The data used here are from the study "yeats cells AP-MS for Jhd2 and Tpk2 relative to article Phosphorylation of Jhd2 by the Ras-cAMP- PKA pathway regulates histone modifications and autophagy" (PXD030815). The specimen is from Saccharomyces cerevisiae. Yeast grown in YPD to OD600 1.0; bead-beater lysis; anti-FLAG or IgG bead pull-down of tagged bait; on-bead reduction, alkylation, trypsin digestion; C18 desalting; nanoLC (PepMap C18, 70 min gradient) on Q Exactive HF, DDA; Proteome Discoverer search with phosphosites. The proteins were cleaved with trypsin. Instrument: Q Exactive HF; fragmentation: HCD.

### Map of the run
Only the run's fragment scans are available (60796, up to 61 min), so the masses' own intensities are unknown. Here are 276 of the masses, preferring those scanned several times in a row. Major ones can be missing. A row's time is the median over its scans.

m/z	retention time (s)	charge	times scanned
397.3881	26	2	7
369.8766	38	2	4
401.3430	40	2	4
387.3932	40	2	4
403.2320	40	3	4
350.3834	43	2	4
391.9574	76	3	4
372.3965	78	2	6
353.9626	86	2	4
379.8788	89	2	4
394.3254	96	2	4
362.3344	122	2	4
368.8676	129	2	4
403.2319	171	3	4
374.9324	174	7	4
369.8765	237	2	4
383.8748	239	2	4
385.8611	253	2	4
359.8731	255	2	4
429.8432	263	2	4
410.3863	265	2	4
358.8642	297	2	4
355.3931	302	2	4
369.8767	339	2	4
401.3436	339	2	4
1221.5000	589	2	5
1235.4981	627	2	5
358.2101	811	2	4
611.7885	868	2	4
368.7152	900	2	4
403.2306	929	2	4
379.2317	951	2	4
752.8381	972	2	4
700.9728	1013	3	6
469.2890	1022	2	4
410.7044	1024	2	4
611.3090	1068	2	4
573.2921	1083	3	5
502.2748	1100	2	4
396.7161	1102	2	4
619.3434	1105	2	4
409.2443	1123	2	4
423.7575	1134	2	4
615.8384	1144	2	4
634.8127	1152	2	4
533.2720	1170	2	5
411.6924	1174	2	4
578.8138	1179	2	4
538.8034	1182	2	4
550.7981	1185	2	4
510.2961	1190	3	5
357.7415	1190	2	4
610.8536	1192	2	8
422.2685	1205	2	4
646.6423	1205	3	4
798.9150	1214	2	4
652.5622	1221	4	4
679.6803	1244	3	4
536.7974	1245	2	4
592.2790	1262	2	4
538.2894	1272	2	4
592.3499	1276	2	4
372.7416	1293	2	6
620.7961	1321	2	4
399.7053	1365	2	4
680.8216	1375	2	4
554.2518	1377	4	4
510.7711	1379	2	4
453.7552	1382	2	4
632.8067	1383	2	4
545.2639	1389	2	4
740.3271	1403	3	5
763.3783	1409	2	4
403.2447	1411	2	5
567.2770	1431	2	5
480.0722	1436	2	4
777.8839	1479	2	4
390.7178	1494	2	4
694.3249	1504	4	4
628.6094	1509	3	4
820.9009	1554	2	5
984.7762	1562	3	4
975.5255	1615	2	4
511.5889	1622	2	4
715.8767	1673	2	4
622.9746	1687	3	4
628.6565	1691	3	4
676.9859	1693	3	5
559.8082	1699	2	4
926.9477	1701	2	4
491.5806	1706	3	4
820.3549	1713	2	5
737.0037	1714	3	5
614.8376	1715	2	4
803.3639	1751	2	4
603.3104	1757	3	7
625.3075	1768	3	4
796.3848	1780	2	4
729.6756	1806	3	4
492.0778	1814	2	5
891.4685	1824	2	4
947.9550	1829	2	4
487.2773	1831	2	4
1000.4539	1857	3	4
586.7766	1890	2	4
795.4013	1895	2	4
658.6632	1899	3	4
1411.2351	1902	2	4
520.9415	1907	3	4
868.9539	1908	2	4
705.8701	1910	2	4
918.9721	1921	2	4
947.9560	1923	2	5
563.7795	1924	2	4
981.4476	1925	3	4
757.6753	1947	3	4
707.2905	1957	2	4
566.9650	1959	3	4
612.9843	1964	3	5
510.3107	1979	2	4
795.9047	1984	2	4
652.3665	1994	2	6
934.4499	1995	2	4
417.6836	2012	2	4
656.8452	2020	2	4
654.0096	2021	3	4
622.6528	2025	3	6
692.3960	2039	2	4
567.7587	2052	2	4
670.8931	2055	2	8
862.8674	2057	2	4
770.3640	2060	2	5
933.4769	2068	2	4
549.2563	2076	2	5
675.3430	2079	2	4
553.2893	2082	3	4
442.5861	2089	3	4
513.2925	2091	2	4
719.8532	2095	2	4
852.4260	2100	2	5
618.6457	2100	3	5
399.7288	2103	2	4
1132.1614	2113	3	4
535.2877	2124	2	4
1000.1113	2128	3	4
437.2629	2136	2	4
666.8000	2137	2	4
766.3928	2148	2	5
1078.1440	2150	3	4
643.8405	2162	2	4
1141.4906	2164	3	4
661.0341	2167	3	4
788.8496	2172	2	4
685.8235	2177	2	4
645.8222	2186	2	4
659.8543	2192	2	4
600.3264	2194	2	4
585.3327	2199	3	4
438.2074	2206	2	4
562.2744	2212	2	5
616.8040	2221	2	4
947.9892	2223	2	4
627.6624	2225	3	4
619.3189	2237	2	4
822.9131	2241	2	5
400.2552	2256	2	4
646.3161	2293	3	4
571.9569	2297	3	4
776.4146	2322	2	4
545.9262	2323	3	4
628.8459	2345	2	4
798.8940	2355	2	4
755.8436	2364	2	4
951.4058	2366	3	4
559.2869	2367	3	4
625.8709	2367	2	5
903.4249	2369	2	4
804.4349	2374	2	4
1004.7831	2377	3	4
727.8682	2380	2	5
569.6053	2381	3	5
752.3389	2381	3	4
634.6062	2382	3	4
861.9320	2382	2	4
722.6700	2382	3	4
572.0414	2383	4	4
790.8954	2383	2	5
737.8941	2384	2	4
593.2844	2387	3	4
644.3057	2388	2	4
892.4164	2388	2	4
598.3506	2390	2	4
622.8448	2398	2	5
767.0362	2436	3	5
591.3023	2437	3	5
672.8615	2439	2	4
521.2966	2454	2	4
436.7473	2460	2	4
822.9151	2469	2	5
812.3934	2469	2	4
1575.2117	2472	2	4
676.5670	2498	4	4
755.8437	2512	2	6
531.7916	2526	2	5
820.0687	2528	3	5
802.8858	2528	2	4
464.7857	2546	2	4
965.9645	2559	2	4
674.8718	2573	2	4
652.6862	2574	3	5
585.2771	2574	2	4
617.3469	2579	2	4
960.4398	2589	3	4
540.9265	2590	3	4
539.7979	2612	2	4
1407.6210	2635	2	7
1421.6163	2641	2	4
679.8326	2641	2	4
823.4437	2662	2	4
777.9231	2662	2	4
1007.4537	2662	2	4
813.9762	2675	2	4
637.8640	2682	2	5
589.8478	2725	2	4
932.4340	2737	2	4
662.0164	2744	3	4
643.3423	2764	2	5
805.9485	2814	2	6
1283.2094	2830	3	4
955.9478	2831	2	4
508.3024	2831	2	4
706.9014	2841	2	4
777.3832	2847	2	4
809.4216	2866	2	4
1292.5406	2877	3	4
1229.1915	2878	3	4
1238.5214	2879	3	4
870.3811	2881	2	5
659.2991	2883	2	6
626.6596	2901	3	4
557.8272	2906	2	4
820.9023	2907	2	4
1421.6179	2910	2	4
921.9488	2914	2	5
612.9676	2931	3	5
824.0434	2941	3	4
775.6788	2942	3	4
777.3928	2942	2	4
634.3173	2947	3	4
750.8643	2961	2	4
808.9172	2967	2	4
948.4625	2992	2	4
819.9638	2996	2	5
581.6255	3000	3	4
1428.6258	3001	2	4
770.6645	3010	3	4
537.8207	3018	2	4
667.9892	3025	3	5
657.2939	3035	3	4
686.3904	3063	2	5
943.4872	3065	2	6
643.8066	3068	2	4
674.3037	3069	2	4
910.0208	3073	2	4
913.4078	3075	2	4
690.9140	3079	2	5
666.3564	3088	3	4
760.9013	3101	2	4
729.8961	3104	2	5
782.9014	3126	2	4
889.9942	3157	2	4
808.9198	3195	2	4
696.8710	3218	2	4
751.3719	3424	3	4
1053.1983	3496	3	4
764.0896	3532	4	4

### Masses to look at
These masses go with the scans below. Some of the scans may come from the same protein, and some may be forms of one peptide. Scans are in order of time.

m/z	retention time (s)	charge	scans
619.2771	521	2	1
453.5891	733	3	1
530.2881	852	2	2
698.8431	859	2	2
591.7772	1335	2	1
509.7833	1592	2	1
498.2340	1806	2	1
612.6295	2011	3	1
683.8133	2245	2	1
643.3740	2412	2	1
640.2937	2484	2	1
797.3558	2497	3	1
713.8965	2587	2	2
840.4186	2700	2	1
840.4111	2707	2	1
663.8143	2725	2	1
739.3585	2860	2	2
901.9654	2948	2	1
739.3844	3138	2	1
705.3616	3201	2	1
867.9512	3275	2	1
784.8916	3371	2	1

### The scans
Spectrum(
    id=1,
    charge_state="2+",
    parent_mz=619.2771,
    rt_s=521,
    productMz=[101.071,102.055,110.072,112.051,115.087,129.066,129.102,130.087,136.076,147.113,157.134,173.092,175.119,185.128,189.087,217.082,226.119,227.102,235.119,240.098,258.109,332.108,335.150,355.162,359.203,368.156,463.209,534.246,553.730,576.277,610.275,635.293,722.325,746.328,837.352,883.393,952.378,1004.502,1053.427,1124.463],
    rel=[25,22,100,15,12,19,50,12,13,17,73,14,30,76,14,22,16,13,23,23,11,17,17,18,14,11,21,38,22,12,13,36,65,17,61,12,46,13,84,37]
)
Suggested sequence: IATDDSTAQC(cam)R
Confidence: confident, 99%
Source protein: Ornithine decarboxylase (SPE1, P08432)
Peak identities:
101.07 imm. Q
157.13 a2
173.09 int(AT)
175.12 y1
185.13 b2
189.09 int(ST)
217.08 int(TD)
332.11 int(TDD)
335.15 y2
463.21 y3
534.25 y4
553.73 y10-H2O^2
610.28 parent-H2O^2
635.29 y5
722.33 y6
837.35 y7
952.38 y8
1053.43 y9
1124.46 y10

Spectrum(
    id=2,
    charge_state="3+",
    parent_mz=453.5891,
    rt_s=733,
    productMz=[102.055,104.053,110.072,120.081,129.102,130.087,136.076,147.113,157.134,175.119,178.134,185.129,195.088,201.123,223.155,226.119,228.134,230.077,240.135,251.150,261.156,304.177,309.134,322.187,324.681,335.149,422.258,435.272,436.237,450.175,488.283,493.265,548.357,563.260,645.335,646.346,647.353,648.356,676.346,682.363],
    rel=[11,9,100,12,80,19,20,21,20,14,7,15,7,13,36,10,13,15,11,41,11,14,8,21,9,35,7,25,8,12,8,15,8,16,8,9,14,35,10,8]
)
Suggested sequence: HLAILEGHNINK
Confidence: confident, 99%
Source protein: Methionine--tRNA ligase, cytoplasmic (MES1, P00958)
Peak identities:
102.06 imm. E
110.07 imm. H
129.10 y1-H2O
130.09 y1-NH3
147.11 y1
157.13 int(LA-CO)
185.13 int(LA)
195.09 int(GH)
223.16 a2
228.13 int(NI)
251.15 b2
261.16 y2
304.18 b3-H2O
322.19 b3
435.27 b4
488.28 y4
493.27 b9^2
548.36 b5
682.36 y6

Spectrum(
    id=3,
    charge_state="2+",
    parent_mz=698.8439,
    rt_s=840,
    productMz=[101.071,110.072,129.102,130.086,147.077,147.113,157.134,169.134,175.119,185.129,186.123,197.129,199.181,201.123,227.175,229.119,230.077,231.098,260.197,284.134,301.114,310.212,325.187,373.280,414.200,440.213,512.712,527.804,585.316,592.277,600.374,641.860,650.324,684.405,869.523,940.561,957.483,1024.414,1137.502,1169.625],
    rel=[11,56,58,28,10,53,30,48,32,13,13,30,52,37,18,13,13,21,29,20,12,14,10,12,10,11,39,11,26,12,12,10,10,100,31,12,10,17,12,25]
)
Suggested sequence: PVQDHNSMDLLK
Confidence: probable, 90%
Source protein: Actin-related protein 2/3 complex subunit 3 (ARC18, Q05933)
Peak identities:
101.07 imm. Q
110.07 imm. H
129.10 y1-H2O
130.09 y1-NH3
147.11 y1
169.13 a2
197.13 b2
260.20 y2
325.19 b3
373.28 y3
440.21 b4
512.71 b9^2
592.28 y10-NH3^2
650.32 y11^2
957.48 y8
1024.41 b9
1137.50 b10

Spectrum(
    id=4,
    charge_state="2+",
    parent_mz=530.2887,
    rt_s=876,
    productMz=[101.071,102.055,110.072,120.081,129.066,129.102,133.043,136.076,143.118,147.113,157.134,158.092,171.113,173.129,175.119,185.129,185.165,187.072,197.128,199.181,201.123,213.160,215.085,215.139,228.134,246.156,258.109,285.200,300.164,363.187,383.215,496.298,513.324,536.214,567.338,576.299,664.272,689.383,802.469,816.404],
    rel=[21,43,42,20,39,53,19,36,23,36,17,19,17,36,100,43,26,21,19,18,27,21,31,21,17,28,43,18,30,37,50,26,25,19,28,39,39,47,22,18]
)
Suggested sequence: AGELLNVSEK
Confidence: confident, 99%
Source protein: T-complex protein 1 subunit theta (CCT8, P47079)
Peak identities:
101.07 a2
102.06 imm. E
129.07 b2
129.10 y1-H2O
147.11 y1
258.11 b3
363.19 y3
576.30 y5
689.38 y6
802.47 y7

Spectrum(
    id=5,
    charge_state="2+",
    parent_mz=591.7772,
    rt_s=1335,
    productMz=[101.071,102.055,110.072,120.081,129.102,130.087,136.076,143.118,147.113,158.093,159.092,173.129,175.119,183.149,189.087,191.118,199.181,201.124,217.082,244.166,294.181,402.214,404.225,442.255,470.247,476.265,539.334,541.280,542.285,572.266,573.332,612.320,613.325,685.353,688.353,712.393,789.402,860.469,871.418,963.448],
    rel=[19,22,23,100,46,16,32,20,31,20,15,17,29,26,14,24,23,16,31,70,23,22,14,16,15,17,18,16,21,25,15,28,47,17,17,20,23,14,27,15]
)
Suggested sequence: NAQEMLDFSK
Confidence: possible, 40%
Lower-ranked matches: other, possible, 60%
Source protein: T-complex protein 1 subunit theta (CCT8, P47079), if the peptide is right
Peak identities:
101.07 imm. Q
102.06 imm. E
120.08 imm. F
129.10 y1-H2O
130.09 y1-NH3
147.11 y1
158.09 a2

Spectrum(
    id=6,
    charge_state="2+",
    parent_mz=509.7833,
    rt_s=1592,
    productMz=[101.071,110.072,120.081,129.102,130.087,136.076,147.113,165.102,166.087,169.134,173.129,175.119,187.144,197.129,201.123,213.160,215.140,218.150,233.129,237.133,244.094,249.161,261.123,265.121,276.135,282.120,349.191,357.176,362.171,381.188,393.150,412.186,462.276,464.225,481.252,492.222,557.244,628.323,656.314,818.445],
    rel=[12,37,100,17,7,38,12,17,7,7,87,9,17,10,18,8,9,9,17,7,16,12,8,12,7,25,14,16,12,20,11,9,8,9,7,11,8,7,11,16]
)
Suggested sequence: SIDQIIMAK
Confidence: confident, 99%
Source protein: T-complex protein 1 subunit theta (CCT8, P47079)
Peak identities:
101.07 imm. Q
129.10 y1-H2O
130.09 y1-NH3
147.11 y1
173.13 a2
201.12 b2
218.15 y2
349.19 y3
357.18 int(IDQ)
462.28 y4
818.45 y7

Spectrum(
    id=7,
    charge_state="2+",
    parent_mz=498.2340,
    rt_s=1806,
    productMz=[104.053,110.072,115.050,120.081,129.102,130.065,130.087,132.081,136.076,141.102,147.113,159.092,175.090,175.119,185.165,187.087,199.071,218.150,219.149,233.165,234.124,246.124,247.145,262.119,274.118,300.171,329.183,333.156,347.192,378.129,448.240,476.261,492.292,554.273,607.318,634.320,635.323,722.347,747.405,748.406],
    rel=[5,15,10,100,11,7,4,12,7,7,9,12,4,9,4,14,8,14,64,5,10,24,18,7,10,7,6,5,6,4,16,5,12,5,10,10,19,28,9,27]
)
Suggested sequence: SWDDFVAR
Confidence: confident, 98%
Source protein: Methionine--tRNA ligase, cytoplasmic (MES1, P00958)
Peak identities:
120.08 imm. F
159.09 imm. W
175.12 y1
246.12 a2
274.12 b2
378.13 int(DDF)
492.29 y4
607.32 y5
722.35 y6

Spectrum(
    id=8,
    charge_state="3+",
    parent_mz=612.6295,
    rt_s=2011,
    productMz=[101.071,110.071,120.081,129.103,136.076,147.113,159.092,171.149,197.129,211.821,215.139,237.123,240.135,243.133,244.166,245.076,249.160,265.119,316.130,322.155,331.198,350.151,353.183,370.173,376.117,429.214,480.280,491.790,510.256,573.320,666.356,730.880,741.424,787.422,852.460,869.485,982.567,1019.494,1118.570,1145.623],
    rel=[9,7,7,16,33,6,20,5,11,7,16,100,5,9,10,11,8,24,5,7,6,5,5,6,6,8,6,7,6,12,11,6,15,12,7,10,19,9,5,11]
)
Suggested sequence: ELDEMVVGEITDKNDK at M+1
Confidence: likely, 80%
Lower-ranked matches: other, unlikely, 20%
Source protein: T-complex protein 1 subunit theta (CCT8, P47079), if the peptide is right
Peak identities:
129.10 y1-H2O
147.11 y1
215.14 a2
243.13 b2
510.26 y9^2
1019.49 y9
1118.57 y10

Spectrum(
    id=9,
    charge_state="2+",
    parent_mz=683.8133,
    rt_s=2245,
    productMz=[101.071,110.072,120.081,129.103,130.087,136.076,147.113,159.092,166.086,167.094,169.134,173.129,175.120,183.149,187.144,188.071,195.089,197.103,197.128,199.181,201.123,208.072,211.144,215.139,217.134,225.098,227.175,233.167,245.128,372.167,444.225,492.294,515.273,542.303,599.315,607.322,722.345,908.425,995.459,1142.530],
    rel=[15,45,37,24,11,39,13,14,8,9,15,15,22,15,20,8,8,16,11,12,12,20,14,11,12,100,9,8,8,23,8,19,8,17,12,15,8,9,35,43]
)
Compared with scan 7, this peptide measures about 371.16 Da heavier. Recurring here: scan 7's y1, y4, y5 and y6.
Suggested sequence: SHFSWDDFVAR
Confidence: confident, 99%
Source protein: Methionine--tRNA ligase, cytoplasmic (MES1, P00958)
Peak identities:
110.07 imm. H
120.08 imm. F
159.09 imm. W
175.12 y1
197.10 a2
225.10 b2
372.17 b3
492.29 y4
607.32 y5
722.35 y6
908.43 y7
995.46 y8
1142.53 y9

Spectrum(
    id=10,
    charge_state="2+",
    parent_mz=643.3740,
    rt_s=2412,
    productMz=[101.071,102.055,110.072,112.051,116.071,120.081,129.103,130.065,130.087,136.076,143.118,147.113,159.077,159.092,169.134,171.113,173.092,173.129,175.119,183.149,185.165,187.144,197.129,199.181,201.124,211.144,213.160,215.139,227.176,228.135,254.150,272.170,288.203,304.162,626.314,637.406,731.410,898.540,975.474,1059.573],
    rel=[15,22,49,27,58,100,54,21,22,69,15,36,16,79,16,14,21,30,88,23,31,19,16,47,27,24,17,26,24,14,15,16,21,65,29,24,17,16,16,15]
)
Suggested sequence: ILAGELLNVSEK
Confidence: unlikely, 30%
Lower-ranked matches: other, likely, 70%
Source protein: T-complex protein 1 subunit theta (CCT8, P47079), if the peptide is right
Peak identities:
102.06 imm. E
129.10 y1-H2O
130.09 y1-NH3
147.11 y1
199.18 a2
227.18 b2
1059.57 y10

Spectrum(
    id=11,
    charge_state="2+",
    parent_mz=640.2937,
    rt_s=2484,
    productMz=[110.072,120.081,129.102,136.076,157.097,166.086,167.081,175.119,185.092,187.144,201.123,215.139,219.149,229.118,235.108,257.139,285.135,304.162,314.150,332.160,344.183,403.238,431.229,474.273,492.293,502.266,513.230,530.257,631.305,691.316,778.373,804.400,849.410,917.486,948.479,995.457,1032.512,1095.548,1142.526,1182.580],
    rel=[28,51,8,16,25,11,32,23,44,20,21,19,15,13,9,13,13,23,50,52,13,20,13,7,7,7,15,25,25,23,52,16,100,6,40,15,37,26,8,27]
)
Against scan 9, this peptide measures about 87.04 Da lighter. Recurring here: that scan's y1, y4, y8 and y9. Shifted by that mass: that scan's b3 to 285.14 (b2 here).
Suggested sequence: HFSWDDFVAR
Confidence: likely, 80%
Lower-ranked matches: other, unlikely, 20%
Source protein: Methionine--tRNA ligase, cytoplasmic (MES1, P00958), if the peptide is right
Peak identities:
110.07 imm. H
120.08 imm. F
175.12 y1
257.14 a2
285.14 b2
304.16 y5^2
492.29 y4
995.46 y8
1142.53 y9

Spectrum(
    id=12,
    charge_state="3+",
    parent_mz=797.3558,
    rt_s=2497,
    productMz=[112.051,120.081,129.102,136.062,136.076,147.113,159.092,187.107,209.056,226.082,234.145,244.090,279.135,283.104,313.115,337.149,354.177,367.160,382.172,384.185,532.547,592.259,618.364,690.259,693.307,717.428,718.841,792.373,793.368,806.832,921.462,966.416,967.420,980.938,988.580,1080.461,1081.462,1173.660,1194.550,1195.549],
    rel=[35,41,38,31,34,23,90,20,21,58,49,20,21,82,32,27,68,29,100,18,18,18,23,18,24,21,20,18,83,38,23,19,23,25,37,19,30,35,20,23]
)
Suggested sequence: ENSVDDFFSNWQKPSSNSSSK
Confidence: probable, 90%
Source protein: ADP-ribosylation factor GTPase-activating protein GLO3 (GLO3, P38682)
Peak identities:
120.08 imm. F
129.10 y1-H2O
147.11 y1
159.09 imm. W
226.08 b2-H2O
234.15 y2
244.09 b2
313.12 b3-H2O
592.26 y6-NH3
718.84 y13^2
792.37 y14^2
793.37 y8
921.46 y9
980.94 y17^2

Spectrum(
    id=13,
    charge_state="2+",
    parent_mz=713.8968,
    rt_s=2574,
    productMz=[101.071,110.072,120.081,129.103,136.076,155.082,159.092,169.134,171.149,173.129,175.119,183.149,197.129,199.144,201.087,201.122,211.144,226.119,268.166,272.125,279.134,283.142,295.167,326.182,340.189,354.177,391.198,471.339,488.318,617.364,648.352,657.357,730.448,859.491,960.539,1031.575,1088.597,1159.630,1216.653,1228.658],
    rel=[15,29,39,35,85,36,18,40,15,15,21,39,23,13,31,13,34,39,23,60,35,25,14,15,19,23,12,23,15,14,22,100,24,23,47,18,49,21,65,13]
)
Suggested sequence: LPGAGATEIELISR
Confidence: confident, 99%
Source protein: T-complex protein 1 subunit theta (CCT8, P47079)
Peak identities:
155.08 int(PG)
173.13 int(IS-CO)
175.12 y1
183.15 a2
201.12 int(IS)
211.14 b2
226.12 int(PGA)
268.17 b3
283.14 int(PGAG)
354.18 int(PGAGA)
488.32 y4
617.36 y5
648.35 y13-H2O^2
657.36 y13^2
730.45 y6
859.49 y7
960.54 y8
1031.58 y9
1088.60 y10
1159.63 y11
1216.65 y12

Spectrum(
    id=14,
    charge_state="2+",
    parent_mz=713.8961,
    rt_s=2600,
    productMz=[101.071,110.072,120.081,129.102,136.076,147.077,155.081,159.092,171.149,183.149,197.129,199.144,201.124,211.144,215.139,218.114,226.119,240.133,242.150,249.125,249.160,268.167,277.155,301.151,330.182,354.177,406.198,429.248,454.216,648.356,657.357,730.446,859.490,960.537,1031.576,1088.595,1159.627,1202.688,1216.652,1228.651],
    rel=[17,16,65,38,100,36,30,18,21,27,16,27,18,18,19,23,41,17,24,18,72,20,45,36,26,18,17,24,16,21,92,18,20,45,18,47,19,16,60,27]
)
The same precursor as scan 13 and at about the same time. Shared peaks include scan 13's y6, y7, y8, y9, y10, y11, y12 and y13^2.
Suggested sequence: LPGAGATEIELISR
Confidence: confident, 99%
Source protein: T-complex protein 1 subunit theta (CCT8, P47079)
Peak identities:
183.15 a2
211.14 b2
226.12 int(PGA)
268.17 b3
301.15 int(AGAT)
354.18 int(PGAGA)
648.36 y13-H2O^2
657.36 y13^2
730.45 y6
859.49 y7
960.54 y8
1031.58 y9
1088.60 y10
1159.63 y11
1216.65 y12

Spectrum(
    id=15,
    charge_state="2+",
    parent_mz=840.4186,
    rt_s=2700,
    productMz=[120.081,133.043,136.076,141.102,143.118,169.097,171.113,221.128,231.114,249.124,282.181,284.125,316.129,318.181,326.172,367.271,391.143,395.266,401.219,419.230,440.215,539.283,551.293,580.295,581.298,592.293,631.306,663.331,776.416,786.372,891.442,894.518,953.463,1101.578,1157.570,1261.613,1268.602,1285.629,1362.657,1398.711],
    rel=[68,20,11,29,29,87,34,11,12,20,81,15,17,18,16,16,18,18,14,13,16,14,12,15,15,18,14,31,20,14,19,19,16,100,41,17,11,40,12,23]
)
Suggested sequence: AVFTC(cam)PLDIANTETK
Confidence: confident, 99%
Source protein: T-complex protein 1 subunit theta (CCT8, P47079)
Peak identities:
120.08 imm. F
133.04 imm. C(cam)
143.12 a2
171.11 b2
221.13 int(FT-CO)
231.11 int(FT-H2O)
249.12 int(FT)
318.18 b3
326.17 int(PLD)
401.22 b4-H2O
419.23 b4
551.29 y10^2
592.29 y5
631.31 y11^2
663.33 y6
776.42 y7
891.44 y8
1101.58 y10
1261.61 y11
1285.63 b12-H2O
1362.66 y12

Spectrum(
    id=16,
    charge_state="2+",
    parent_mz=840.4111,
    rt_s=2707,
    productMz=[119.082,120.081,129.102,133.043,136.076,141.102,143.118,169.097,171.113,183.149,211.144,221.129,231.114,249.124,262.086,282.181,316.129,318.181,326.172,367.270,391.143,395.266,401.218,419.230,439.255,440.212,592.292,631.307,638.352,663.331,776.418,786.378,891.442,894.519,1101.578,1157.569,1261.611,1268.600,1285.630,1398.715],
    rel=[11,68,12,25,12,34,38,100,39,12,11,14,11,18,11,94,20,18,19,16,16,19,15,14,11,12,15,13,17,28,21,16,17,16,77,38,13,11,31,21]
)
The same precursor as scan 15 and at about the same time. Recurring here: that scan's b4, y5, y6, y7, y8, y10, y11 and y11^2.
Suggested sequence: AVFTC(cam)PLDIANTETK
Confidence: probable, 90%
Source protein: T-complex protein 1 subunit theta (CCT8, P47079)
Peak identities:
120.08 imm. F
129.10 y1-H2O
133.04 imm. C(cam)
143.12 a2
171.11 b2
183.15 int(PL-CO)
211.14 int(PL)
221.13 int(FT-CO)
231.11 int(FT-H2O)
249.12 int(FT)
262.09 int(TC(cam))
318.18 b3
326.17 int(PLD)
401.22 b4-H2O
419.23 b4
439.26 int(PLDI)
592.29 y5
631.31 y11^2
663.33 y6
776.42 y7
891.44 y8
1101.58 y10
1261.61 y11
1285.63 b12-H2O

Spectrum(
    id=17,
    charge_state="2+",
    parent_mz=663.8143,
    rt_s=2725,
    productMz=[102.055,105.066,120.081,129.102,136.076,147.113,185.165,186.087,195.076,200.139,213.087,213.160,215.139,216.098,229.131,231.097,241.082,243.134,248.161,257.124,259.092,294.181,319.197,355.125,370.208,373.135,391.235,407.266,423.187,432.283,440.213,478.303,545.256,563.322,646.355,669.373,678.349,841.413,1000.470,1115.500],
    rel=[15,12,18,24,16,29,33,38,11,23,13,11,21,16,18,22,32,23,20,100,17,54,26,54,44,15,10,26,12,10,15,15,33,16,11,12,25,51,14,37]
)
Suggested sequence: EENIYDMLATK
Confidence: confident, 99%
Source protein: T-complex protein 1 subunit theta (CCT8, P47079)
Peak identities:
102.06 a1
129.10 y1-H2O
136.08 imm. Y
147.11 y1
231.10 a2
241.08 b2-H2O
248.16 y2
259.09 b2
319.20 y3
355.13 b3-H2O
373.14 b3
432.28 y4
563.32 y5
678.35 y6
841.41 y7

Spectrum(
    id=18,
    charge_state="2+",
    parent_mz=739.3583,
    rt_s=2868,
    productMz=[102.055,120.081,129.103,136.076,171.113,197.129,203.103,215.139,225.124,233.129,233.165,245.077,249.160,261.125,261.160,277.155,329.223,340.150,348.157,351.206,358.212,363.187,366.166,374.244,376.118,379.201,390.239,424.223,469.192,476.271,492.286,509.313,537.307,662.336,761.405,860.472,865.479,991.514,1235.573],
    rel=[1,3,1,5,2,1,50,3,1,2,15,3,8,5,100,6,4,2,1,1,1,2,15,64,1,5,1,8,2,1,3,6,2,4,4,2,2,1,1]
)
Suggested sequence: ELDEMVVGEITDK
Confidence: probable, 90%
Source protein: T-complex protein 1 subunit theta (CCT8, P47079)
Peak identities:
102.06 a1
129.10 y1-H2O
215.14 a2
225.12 b2-H2O
340.15 b3-H2O
363.19 y3
469.19 b4-H2O
476.27 y4
662.34 y6
761.41 y7
860.47 y8
991.51 y9
1235.57 y11

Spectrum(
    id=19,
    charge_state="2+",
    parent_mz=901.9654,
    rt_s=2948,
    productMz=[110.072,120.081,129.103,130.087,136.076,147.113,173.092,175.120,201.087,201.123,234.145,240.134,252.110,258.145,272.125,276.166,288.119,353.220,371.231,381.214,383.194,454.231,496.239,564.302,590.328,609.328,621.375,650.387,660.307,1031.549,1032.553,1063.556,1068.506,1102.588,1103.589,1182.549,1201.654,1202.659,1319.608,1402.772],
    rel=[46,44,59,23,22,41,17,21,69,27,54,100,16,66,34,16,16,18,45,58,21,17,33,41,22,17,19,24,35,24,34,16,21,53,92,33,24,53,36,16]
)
Suggested sequence: GTVLLHNAQEMLDFSK
Confidence: probable, 90%
Source protein: T-complex protein 1 subunit theta (CCT8, P47079)
Peak identities:
110.07 imm. H
120.08 imm. F
129.10 y1-H2O
130.09 y1-NH3
147.11 y1
201.12 int(TV)
234.15 y2
240.13 b3-H2O
252.11 int(HN)
258.15 b3
353.22 b4-H2O
371.23 b4
381.21 y3
496.24 y4
609.33 y5
621.38 b6
660.31 y11^2
1063.56 b10
1068.51 y9
1182.55 y10
1319.61 y11

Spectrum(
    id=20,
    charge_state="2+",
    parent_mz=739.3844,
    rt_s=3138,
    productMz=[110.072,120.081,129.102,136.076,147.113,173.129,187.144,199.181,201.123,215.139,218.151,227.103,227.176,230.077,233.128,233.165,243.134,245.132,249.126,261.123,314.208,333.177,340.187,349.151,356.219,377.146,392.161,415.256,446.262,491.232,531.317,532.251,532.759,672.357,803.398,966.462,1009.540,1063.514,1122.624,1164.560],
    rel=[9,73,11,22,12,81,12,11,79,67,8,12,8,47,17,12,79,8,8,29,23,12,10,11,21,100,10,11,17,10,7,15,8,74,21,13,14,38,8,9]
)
Suggested sequence: SIITPYMPEIGEK
Confidence: confident, 99%
Source protein: Methionine--tRNA ligase, cytoplasmic (MES1, P00958)
Peak identities:
129.10 y1-H2O
136.08 imm. Y
147.11 y1
173.13 a2
187.14 int(IT-CO)
199.18 int(II-CO)
201.12 b2
215.14 int(IT)
227.10 int(PE)
227.18 int(II)
233.13 int(PY-CO)
243.13 int(EI)
261.12 int(PY)
314.21 b3
333.18 y3
340.19 int(PEI)
392.16 int(PYM)
415.26 b4
446.26 y4
672.36 y6
803.40 y7
966.46 y8
1063.51 y9
1164.56 y10

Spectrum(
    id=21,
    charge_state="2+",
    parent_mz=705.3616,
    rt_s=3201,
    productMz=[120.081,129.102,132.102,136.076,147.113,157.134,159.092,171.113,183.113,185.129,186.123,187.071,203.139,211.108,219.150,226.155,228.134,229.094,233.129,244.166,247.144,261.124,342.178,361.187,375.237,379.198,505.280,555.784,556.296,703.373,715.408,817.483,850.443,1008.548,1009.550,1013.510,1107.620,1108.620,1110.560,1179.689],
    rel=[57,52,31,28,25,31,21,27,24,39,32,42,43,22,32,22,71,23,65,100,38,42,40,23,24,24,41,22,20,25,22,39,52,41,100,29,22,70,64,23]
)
Suggested sequence: GEIPYFNVDSIR
Confidence: probable, 90%
Source protein: T-complex protein 1 subunit theta (CCT8, P47079)
Peak identities:
120.08 imm. F
136.08 imm. Y
187.07 b2
361.19 int(FNV)
375.24 y3
379.20 b4-H2O
555.78 y9^2
703.37 y6
850.44 y7
1013.51 y8
1110.56 y9

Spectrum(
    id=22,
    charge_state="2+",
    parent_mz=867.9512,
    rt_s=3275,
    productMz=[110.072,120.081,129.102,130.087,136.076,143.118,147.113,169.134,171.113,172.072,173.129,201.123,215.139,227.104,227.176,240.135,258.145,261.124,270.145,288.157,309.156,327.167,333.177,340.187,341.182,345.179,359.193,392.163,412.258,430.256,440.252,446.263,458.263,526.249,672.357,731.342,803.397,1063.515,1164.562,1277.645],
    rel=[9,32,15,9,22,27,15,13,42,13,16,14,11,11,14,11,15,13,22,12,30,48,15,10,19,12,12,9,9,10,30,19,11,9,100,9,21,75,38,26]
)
Compared with scan 20, the neutral mass is about 257.13 Da heavier. Shared peaks include that scan's y1, y3, y4, y6, y7, y9 and y10. Shifted by that mass: scan 20's b2 to 458.26 (b5 here).
Suggested sequence: AVSSIITPYMPEIGEK
Confidence: confident, 99%
Source protein: Methionine--tRNA ligase, cytoplasmic (MES1, P00958)
Peak identities:
129.10 y1-H2O
130.09 y1-NH3
136.08 imm. Y
143.12 a2
147.11 y1
171.11 b2
173.13 int(SI-CO)
201.12 int(SI)
215.14 int(IT)
227.10 int(PE)
227.18 int(II)
240.14 b3-H2O
258.15 b3
261.12 int(PY)
270.15 int(SSI-H2O)
288.16 int(SSI)
327.17 b4-H2O
333.18 y3
340.19 int(PEI)
345.18 b4
392.16 int(PYM)
440.25 b5-H2O
446.26 y4
458.26 b5
526.25 int(PEIGE)
672.36 y6
731.34 int(PYMPEI)
803.40 y7
1063.52 y9
1164.56 y10
1277.65 y11

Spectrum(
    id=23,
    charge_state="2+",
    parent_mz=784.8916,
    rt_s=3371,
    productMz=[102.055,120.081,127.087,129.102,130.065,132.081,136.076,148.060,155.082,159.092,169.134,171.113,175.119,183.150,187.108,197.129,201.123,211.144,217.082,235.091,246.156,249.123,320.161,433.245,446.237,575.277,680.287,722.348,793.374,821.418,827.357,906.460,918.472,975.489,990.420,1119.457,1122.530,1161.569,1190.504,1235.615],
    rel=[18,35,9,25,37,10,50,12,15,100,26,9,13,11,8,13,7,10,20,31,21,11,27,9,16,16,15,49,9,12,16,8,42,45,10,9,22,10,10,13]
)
Suggested sequence: KYGSEDILSELVSE
Confidence: confident, 99%
Source protein: T-complex protein 1 subunit theta (CCT8, P47079)
Peak identities:
102.06 imm. E
136.08 imm. Y
148.06 y1
217.08 y2-H2O
235.09 y2
680.29 b6
793.37 b7
906.46 b8
1122.53 b10
1235.62 b11

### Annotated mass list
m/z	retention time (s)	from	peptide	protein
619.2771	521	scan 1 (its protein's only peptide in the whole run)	IATDDSTAQC(cam)R	SPE1 (rests on one peptide)
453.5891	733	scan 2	HLAILEGHNINK	MES1
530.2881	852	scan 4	AGELLNVSEK	CCT8
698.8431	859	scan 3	PVQDHNSMDLLK	ARC18
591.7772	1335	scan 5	NAQEMLDFSK (only a guess)	CCT8, if the peptide is right
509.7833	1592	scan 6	SIDQIIMAK	CCT8
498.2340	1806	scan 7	SWDDFVAR	MES1
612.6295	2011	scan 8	ELDEMVVGEITDKNDK at M+1 (uncertain)	CCT8, if the peptide is right
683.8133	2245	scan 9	SHFSWDDFVAR	MES1
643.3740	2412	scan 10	ILAGELLNVSEK (only a guess)	CCT8, if the peptide is right
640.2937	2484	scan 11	HFSWDDFVAR (uncertain)	MES1, if the peptide is right
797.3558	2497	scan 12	ENSVDDFFSNWQKPSSNSSSK	GLO3
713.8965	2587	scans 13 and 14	LPGAGATEIELISR	CCT8
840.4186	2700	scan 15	AVFTC(cam)PLDIANTETK	CCT8
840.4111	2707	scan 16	AVFTC(cam)PLDIANTETK	CCT8
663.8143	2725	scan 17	EENIYDMLATK	CCT8
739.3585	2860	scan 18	ELDEMVVGEITDK	CCT8
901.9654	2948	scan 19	GTVLLHNAQEMLDFSK	CCT8
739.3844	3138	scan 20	SIITPYMPEIGEK	MES1
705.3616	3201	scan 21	GEIPYFNVDSIR	CCT8
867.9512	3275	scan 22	AVSSIITPYMPEIGEK	MES1
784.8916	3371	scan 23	KYGSEDILSELVSE	CCT8

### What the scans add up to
- Scans 2, 7, 9, 20 and 22: 5 peptides of Methionine--tRNA ligase, cytoplasmic (MES1, P00958). These scans cover residues 563-573, 683-698 and 715-726 of its 751 residues. Scan 11 may belong here too.
- Scans 4, 6, 13, 14, 15, 16, 17, 18, 19, 21 and 23: 9 peptides of T-complex protein 1 subunit theta (CCT8, P47079). These scans cover residues 107-116, 141-153, 171-184, 197-208, 248-278, 420-433, 514-524 and 540-548 of its 568 residues. Scans 5, 8 and 10 may belong here too.